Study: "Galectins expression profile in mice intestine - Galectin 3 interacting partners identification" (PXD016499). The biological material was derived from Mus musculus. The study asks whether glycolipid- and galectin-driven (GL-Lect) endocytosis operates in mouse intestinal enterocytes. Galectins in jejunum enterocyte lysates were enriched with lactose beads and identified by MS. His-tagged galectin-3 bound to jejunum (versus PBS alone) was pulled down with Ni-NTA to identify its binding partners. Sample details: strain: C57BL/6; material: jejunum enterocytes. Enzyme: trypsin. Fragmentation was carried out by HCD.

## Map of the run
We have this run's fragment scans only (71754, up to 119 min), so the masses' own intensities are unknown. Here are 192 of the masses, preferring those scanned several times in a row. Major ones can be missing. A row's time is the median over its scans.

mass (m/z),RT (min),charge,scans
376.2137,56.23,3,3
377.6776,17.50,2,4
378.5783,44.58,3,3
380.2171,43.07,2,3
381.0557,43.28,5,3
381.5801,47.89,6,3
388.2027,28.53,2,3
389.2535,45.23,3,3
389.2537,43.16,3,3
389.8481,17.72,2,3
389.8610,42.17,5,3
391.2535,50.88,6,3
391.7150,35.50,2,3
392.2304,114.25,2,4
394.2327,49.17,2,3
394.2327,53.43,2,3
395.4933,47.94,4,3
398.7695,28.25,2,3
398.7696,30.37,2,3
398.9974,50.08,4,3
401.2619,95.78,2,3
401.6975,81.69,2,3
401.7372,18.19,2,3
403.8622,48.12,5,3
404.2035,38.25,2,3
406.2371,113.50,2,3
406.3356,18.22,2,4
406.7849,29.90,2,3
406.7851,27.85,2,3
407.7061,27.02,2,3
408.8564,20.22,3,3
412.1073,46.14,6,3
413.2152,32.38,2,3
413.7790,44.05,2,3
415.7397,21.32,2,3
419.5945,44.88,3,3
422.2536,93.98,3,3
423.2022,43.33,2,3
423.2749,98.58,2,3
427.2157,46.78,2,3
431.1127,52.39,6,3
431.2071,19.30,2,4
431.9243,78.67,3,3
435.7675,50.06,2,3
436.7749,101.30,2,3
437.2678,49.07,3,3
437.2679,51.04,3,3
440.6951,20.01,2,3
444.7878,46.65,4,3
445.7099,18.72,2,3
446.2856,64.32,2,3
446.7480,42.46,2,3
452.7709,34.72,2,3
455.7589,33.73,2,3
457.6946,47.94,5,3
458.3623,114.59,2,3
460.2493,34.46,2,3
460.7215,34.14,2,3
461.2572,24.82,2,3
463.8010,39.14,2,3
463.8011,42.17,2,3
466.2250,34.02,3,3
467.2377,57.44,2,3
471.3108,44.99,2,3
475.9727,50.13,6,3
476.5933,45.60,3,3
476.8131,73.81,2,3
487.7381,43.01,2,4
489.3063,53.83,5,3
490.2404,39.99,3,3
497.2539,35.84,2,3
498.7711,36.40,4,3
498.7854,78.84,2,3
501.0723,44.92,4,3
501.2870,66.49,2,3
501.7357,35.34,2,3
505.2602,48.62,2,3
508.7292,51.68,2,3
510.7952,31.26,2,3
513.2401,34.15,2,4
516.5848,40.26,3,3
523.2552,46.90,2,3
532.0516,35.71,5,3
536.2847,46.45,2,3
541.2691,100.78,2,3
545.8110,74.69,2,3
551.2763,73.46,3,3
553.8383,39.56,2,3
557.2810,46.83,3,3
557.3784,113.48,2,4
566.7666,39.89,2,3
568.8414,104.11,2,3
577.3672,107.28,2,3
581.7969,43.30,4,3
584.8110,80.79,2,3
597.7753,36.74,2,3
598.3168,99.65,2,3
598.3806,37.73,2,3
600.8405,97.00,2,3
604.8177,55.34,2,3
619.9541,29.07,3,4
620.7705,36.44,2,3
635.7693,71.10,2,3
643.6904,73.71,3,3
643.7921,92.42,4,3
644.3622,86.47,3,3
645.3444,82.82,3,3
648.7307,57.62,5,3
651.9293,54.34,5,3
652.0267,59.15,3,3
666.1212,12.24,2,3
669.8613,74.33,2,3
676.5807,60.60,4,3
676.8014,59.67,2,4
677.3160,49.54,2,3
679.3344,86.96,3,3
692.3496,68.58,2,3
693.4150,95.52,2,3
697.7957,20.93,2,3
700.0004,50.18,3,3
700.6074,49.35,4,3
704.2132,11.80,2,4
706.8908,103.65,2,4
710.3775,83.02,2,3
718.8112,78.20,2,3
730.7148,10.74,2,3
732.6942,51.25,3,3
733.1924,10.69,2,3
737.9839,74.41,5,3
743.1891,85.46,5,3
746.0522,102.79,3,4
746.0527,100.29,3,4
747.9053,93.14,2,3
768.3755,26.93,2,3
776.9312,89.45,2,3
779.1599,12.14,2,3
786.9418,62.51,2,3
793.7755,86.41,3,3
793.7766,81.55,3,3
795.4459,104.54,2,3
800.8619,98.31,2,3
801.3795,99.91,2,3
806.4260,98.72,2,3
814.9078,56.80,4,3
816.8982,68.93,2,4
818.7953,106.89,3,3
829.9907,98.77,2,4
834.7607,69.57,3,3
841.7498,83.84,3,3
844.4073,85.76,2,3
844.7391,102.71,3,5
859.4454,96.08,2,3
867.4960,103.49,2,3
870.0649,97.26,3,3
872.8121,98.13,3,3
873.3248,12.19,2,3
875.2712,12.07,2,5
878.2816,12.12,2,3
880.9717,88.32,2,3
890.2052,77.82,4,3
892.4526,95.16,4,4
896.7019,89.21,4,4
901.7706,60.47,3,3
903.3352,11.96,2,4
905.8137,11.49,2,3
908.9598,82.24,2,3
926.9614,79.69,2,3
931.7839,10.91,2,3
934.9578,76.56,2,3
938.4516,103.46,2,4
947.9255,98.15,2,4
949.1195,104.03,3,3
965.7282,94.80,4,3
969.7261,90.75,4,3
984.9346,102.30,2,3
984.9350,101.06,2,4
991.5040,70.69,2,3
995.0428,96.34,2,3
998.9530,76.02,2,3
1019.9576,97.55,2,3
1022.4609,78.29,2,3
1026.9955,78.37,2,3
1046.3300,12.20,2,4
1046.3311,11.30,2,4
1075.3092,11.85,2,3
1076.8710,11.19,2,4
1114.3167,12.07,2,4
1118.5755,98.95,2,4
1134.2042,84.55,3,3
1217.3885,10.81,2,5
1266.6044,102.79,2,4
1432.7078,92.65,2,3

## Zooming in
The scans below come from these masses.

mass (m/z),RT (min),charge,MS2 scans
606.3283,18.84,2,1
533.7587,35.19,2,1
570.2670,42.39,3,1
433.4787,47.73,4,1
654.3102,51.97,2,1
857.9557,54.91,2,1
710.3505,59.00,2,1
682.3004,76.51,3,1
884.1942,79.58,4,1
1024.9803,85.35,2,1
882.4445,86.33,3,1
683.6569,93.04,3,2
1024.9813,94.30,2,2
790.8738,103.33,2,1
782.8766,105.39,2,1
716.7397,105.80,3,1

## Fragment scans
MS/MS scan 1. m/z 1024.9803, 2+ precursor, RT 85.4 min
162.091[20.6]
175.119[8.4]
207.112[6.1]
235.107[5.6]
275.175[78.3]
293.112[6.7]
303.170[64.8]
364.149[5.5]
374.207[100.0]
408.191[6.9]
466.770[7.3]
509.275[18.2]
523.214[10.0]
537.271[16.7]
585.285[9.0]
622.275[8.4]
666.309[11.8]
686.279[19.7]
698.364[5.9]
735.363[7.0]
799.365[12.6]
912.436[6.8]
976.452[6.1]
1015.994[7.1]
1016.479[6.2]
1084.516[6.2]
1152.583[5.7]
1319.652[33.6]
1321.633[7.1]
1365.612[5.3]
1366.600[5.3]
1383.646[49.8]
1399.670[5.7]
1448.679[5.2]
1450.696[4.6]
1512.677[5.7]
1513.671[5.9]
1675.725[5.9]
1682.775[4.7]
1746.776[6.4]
Best hit: (+26.02)-LYAYEPSDTALLYDNM(+15.99)K
Certainty: 0.85
Could also be: none
Ions assigned: b3 (374.207), a2 (275.175), b2 (303.170), y12 (1383.646), y5 (686.279), a4 (509.275), b4 (537.271), y6 (799.365), b5 (666.309), y4 (523.214), PSDTAL internal (585.285), y6-CH4SO (735.363), y3 (408.191), y7 (912.436), YE internal (293.112), y15 (1746.776), y9 (1084.516), precursor-NH3++ (1016.479), YA-CO internal (207.112), y14 (1675.725), y13 iso1 (1513.671), y13 (1512.677), YA internal (235.107), AYE internal (364.149), y12-NH3 (1366.600), y12-H2O (1365.612), y13-CH4SO (1448.679), y15-CH4SO (1682.775)

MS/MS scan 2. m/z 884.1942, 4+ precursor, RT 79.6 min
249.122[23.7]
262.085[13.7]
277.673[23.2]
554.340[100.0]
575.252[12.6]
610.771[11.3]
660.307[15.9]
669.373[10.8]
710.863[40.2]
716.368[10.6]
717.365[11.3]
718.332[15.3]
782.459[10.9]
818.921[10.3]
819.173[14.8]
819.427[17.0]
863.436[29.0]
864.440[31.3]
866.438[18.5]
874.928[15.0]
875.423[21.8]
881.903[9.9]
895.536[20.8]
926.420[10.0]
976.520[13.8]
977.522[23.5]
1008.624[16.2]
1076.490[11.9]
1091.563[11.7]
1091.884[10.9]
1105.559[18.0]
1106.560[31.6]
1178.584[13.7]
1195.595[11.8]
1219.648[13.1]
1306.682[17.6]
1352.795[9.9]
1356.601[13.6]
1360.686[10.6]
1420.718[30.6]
Best hit: C(+57.02)TPPIEASQC(+57.02)HEAVLTDNFNQLLLLDPPGKR
Certainty: 0.60
Could also be: none
Ions assigned: y5 (554.340), y17++ (977.522), y5++ (277.673), y8 (895.536), y29++++ iso2 (819.427), y9 (1008.624), y29++++ iso1 (819.173), precursor+++ (1178.584), b2 (262.085), y29+++ (1091.563), y7 (782.459), y6 (669.373), y29++++ (818.921)
Likely co-fragmented peptide: DDTESLEIFQNEVAR, 2+, precursor 883.41. Ions: y6 (716.368), y7 (863.436), y8 (976.520), y9 (1105.559)

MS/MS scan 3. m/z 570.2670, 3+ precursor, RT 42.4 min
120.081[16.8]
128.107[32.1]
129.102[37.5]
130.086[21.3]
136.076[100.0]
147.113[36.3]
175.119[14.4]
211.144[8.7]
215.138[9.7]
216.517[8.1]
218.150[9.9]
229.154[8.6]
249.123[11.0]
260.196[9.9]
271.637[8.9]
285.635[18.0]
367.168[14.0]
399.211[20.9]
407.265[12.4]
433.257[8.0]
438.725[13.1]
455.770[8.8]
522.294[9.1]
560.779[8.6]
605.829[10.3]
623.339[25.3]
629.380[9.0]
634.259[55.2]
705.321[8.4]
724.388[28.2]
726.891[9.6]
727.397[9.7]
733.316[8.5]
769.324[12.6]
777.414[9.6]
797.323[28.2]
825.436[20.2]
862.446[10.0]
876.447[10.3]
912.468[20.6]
Best hit: TRDM(+15.99)GGYSTTTDFIK
Certainty: 0.99
Could also be: none
Ions assigned: Y immonium (136.076), b6 (634.259), y1-H2O (129.102), y1 (147.113), b7 (797.323), y6 (724.388), y5 (623.339), y1-NH3 (130.086), y8 (912.468), y7 (825.436), F immonium (120.081), a7 (769.324), y3 (407.265), y2 (260.196), y4 (522.294)

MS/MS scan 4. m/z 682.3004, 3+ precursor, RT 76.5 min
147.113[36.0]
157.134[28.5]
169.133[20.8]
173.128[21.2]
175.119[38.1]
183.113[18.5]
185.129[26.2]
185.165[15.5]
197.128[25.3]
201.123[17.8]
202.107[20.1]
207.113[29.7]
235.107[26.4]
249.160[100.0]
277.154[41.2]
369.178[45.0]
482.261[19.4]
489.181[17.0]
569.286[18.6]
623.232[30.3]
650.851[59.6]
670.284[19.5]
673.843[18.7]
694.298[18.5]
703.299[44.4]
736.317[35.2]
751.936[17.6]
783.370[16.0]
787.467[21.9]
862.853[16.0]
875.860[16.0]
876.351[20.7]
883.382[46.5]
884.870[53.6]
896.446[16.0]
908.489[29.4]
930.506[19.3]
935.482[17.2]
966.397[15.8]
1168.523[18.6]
Best hit: LYAYEPSDTALLYDNMK plus a calcium ion in place of two protons (+37.947 Da), site not determined
Certainty: 0.40
Could also be: none
Ions assigned: a2 (249.160), y15++ (884.870), y12++ (703.299), b2 (277.154), y1 (147.113), PSD(+37.95)TAL internal (623.232), y15-NH3++ (876.351), y5 (670.284), y12-H2O++ (694.298), y6 (783.370), y7 (896.446), y15-H2O++ (875.860), y16++ (966.397)

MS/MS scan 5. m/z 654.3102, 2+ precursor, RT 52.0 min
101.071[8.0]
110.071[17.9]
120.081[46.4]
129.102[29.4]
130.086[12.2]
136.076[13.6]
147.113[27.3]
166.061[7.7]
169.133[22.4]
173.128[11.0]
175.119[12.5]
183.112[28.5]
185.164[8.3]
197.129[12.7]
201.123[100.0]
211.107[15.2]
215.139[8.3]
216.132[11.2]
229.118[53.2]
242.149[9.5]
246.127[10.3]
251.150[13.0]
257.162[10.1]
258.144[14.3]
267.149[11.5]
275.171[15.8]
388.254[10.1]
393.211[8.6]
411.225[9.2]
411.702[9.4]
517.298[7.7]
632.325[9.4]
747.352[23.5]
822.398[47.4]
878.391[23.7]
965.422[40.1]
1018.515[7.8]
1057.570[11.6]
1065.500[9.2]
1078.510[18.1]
Best hit: EVLSMDDEIQK isolated at M+1
Certainty: 0.90
Could also be: none
Ions assigned: a2 (201.123), b2 (229.118), y8 (965.422), y1-H2O (129.102), y1 (147.113), y7 (878.391), y6 (747.352), y9 (1078.510), y2 (275.171), b2-H2O (211.107), y2-NH3 (258.144), y1-NH3 (130.086), y3 (388.254), y2-H2O (257.162), IQ internal (242.149), y5 (632.325), b4-H2O (411.225), Q immonium (101.071), y4 (517.298)

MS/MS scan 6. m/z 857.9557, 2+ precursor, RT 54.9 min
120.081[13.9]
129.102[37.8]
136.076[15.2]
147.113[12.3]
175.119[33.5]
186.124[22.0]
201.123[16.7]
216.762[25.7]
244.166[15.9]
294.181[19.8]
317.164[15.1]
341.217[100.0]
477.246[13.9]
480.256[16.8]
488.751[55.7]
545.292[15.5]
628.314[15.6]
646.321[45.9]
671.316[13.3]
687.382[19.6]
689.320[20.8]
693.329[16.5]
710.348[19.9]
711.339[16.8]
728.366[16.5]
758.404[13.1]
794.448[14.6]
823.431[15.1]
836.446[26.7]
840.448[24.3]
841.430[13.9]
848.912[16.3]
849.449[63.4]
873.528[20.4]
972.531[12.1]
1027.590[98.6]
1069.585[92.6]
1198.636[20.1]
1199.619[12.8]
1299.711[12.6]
Best hit: VTMGKEPPHLMSIFK
Certainty: 0.90
Could also be: none
Ions assigned: y9 (1069.585), b6 (646.321), y1-H2O (129.102), y10 (1198.636), y2 (294.181), b2 (201.123), b6-H2O (628.314), MGK internal (317.164), F immonium (120.081), y1 (147.113), y8 (972.531)

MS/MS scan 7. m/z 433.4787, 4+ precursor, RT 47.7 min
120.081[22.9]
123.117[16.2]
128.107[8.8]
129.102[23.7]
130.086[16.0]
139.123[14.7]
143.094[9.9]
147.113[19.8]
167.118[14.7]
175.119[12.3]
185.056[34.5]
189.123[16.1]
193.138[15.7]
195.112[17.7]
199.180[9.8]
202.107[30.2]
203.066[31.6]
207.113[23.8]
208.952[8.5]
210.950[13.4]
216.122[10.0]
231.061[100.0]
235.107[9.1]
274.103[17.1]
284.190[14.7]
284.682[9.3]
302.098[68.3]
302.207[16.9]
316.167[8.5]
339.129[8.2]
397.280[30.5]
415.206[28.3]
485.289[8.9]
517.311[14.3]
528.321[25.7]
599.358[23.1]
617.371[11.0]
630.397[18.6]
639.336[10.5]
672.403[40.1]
Best hit: VTMGKEPPHLM(+15.99)SIFK
Certainty: 0.40
Could also be: VTM(+15.99)GKEPPHLMSIFK (0.20)
Same sequence; the site is what is uncertain.
Ions assigned for the leading candidate: y1-H2O (129.102), F immonium (120.081), y1 (147.113), y1-NH3 (130.086)

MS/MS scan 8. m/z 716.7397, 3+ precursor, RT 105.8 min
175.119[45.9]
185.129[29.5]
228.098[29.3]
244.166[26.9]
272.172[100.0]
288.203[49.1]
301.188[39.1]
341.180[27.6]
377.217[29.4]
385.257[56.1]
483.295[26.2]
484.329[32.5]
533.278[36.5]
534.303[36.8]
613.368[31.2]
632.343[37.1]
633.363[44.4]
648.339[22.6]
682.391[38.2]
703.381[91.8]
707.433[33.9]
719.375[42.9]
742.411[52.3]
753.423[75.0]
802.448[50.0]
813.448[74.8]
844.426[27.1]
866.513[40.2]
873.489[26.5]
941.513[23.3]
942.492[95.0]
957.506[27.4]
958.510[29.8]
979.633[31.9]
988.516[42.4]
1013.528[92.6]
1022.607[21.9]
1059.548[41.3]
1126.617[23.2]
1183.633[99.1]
Best hit: QAGVLAAAALVGLAEAEEVLPR
Certainty: 0.99
Could also be: none
Ions assigned: y2 (272.172), y11 (1183.633), y8 (942.492), y9 (1013.528), b9 (753.423), y7 (813.448), y3 (385.257), y6 (742.411), y1 (175.119), b10 (866.513), b8 (682.391), y4 (484.329), y5 (613.368), LA internal (185.129), y10 (1126.617), b12 (1022.607)

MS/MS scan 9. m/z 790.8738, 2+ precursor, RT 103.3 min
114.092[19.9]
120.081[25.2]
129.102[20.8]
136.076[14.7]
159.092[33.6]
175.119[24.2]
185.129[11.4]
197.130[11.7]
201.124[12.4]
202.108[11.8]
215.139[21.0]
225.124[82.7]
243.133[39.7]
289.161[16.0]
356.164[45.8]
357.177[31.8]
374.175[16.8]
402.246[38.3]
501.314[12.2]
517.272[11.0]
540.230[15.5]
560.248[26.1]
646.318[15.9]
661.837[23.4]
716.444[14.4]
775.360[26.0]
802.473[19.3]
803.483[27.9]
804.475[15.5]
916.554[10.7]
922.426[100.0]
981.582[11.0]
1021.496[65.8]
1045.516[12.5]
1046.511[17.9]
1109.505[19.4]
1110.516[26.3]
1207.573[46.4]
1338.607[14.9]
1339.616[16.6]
Best hit: (+42.01)-VTMWVFEEDIGGR
Certainty: 0.85
Could also be: none
Ions assigned: y8 (922.426), b2-H2O (225.124), y9 (1021.496), y10 (1207.573), b3-H2O (356.164), b2 (243.133), y4 (402.246), W immonium (159.092), b4 (560.248), y7 (775.360), F immonium (120.081), y1 (175.119), a2 (215.139), a1 (114.092), b3 (374.175), y11 iso1 (1339.616), y3 (289.161), y6 (646.318), y11 (1338.607), y5 (517.272)

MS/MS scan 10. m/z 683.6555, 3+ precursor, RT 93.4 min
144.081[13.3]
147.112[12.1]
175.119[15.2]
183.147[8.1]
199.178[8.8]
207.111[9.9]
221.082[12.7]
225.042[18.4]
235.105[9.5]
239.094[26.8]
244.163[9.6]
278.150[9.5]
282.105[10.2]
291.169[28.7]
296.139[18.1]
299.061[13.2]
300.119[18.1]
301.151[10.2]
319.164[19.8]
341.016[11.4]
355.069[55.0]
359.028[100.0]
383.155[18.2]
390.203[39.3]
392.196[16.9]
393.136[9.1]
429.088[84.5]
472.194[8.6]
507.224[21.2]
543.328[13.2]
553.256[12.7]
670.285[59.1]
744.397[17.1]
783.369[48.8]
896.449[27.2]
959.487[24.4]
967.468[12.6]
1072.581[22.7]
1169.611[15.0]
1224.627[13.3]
Best hit: (+42.01)-LYAYEPSDTALLYDNMK
Certainty: 0.90
Could also be: none
Ions assigned: y5 (670.285), y6 (783.369), b3 (390.203), a2 (291.169), y7 (896.449), y4 (507.224), b2 (319.164), PSD internal (300.119), y3 (392.196), b4 (553.256), y1 (147.112), PSD-H2O internal (282.105), b2-H2O (301.151), y2 (278.150)

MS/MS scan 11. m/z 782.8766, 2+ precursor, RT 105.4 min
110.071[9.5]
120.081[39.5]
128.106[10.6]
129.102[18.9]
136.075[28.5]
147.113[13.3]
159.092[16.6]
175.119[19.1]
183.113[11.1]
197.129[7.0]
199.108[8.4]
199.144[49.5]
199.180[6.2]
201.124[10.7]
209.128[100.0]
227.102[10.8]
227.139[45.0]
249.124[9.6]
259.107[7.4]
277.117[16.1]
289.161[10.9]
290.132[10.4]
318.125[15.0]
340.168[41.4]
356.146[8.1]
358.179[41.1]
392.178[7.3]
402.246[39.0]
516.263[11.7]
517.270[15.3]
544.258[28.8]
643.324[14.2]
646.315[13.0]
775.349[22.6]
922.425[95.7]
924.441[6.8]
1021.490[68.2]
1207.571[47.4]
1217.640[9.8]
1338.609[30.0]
Against scan 9, this peptide measures about 15.99 Da lighter. Shared peaks include that scan's y4, y5, y6, y7, y8, y9, y10 and y11. Shifted by that mass: that scan's b2 to 227.139, b3 to 358.179, b4 to 544.258.
Best hit: (+26.02)-VTMWVFEEDIGGR
Certainty: 0.90
Could also be: none
Ions assigned: b2-H2O (209.128), y8 (922.425), y9 (1021.490), a2 (199.144), y10 (1207.571), b2 (227.139), b3-H2O (340.168), b3 (358.179), F immonium (120.081), y4 (402.246), y11 (1338.609), b4 (544.258), y7 (775.349), y1 (175.119), W immonium (159.092), FE internal (277.117), y5 (517.270), MW internal (318.125), b5 (643.324), y6 (646.315), a4 (516.263), y3 (289.161), MW-CO internal (290.132), FE-CO internal (249.124), FE-H2O internal (259.107)

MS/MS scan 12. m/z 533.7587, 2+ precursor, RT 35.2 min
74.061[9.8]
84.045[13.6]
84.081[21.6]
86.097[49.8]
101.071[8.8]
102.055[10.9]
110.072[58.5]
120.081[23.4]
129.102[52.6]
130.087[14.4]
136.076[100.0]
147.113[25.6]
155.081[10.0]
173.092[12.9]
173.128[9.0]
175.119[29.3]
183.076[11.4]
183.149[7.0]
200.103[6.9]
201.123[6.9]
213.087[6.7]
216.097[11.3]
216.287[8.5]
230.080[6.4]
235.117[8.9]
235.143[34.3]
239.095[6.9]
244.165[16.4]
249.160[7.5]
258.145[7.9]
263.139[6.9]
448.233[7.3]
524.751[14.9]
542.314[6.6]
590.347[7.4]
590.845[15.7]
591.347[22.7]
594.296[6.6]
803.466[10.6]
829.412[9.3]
Best hit: no confident match

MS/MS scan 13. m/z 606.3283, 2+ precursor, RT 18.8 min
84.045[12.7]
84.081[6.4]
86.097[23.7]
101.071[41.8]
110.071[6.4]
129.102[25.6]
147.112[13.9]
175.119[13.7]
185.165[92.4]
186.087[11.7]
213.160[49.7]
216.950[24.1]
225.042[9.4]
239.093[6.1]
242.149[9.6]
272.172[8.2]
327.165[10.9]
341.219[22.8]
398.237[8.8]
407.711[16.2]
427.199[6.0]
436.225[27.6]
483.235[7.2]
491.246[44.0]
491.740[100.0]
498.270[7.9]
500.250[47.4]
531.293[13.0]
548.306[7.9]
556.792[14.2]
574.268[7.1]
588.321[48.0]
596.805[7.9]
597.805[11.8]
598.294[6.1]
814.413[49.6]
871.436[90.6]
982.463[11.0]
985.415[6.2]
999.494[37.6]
Best hit: VIQGPEGGGNRK
Certainty: 0.99
Could also be: none
Ions assigned: y10-NH3++ (491.740), a2 (185.165), y9 (871.436), b2 (213.160), y8 (814.413), y6 (588.321), y10++ (500.250), y10-H2O++ (491.246), Q immonium (101.071), y10 (999.494), y9++ (436.225), y1-H2O (129.102), L/I immonium (86.097), b3 (341.219), y8++ (407.711), y11++ (556.792), y1 (147.112), y5 (531.293), E-H2O immonium (84.045), precursor-NH3++ (597.805), QG internal (186.087), y10-NH3 (982.463), IQ internal (242.149), b4 (398.237), K-NH3 immonium (84.081)

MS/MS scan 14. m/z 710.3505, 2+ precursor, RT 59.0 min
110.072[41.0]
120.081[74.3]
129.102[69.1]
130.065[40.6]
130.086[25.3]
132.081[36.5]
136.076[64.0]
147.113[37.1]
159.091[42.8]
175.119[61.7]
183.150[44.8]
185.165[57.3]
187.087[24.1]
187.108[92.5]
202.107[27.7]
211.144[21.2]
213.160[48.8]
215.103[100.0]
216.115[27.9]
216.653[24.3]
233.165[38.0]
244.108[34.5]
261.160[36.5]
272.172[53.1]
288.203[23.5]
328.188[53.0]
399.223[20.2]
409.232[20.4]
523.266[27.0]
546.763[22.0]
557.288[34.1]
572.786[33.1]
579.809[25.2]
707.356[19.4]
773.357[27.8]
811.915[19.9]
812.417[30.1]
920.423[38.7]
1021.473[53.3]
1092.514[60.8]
Best hit: DVIATFTDHC(+57.02)IK
Certainty: 0.99
Could also be: none
Ions assigned: b2 (215.103), a2 (187.108), F immonium (120.081), y1-H2O (129.102), y9 (1092.514), VI-CO internal (185.165), y8 (1021.473), b3 (328.188), VI internal (213.160), H immonium (110.072), y7 (920.423), y1 (147.113), y4 (557.288), y6 (773.357), y1-NH3 (130.086), y9++ (546.763), b4 (399.223)

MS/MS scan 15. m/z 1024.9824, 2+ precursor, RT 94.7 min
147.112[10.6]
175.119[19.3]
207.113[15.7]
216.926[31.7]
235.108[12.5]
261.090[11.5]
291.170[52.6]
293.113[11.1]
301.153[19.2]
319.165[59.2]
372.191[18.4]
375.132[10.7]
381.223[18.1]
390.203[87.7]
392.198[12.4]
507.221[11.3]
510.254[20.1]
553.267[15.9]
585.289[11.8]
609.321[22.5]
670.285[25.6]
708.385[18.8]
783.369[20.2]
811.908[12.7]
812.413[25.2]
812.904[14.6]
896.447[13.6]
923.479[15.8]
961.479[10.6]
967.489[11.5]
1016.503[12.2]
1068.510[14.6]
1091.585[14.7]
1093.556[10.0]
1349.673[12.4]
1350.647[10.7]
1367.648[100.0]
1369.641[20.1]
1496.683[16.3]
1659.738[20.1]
Same neutral mass as scan 10, in a different charge state. Recurring here: scan 10's b3, b4, y1, y3, y4, y5, y6 and y7.
Best hit: (+42.01)-LYAYEPSDTALLYDNMK
Certainty: 0.85
Could also be: none
Ions assigned: y12 (1367.648), b3 (390.203), b2 (319.165), a2 (291.170), y5 (670.285), y6 (783.369), y14 (1659.738), b2-H2O (301.153), b3-H2O (372.191), y13 (1496.683), b4 (553.267), YA-CO internal (207.113), y7 (896.447), YA internal (235.108), y3 (392.198), PSDTAL internal (585.289), y8 (967.489), y4 (507.221), YE internal (293.113), y1 (147.112)

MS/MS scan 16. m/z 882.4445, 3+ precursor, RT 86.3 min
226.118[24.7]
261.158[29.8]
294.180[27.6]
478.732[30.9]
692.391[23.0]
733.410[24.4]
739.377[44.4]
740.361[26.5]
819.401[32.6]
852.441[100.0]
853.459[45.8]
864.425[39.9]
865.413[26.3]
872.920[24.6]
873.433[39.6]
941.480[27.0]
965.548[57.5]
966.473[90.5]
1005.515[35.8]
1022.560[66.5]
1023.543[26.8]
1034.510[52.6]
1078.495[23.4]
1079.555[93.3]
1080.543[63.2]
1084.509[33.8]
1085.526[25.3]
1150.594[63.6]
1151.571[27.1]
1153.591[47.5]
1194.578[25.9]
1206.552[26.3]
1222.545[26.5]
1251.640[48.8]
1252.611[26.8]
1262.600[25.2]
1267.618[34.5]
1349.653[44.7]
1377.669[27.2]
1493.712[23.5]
Best hit: QVQQC(+57.02)LQAAGLVSDLDADSGLTLSR
Certainty: 0.60
Could also be: none
Ions assigned: y10 (1034.510), y13 (1349.653), b10 (1084.509), y12 (1262.600), y7 (733.410)

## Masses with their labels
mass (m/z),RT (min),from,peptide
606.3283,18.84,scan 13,VIQGPEGGGNRK
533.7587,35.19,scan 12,unassigned
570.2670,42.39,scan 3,TRDM(+15.99)GGYSTTTDFIK
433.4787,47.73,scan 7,VTMGKEPPHLM(+15.99)SIFK (only a guess)
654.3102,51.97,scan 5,EVLSMDDEIQK isolated at M+1
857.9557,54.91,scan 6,VTMGKEPPHLMSIFK
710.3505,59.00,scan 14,DVIATFTDHC(+57.02)IK
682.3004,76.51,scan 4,LYAYEPSDTALLYDNMK with a calcium ion in place of two protons (+37.947 Da) (unlocalised) (only a guess)
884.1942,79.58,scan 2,C(+57.02)TPPIEASQC(+57.02)HEAVLTDNFNQLLLLDPPGKR (uncertain)
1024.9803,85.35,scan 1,(+26.02)-LYAYEPSDTALLYDNM(+15.99)K
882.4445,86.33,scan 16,QVQQC(+57.02)LQAAGLVSDLDADSGLTLSR (uncertain)
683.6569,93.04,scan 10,(+42.01)-LYAYEPSDTALLYDNMK
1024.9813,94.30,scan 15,(+42.01)-LYAYEPSDTALLYDNMK
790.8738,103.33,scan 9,(+42.01)-VTMWVFEEDIGGR
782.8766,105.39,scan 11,(+26.02)-VTMWVFEEDIGGR
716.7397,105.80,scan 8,QAGVLAAAALVGLAEAEEVLPR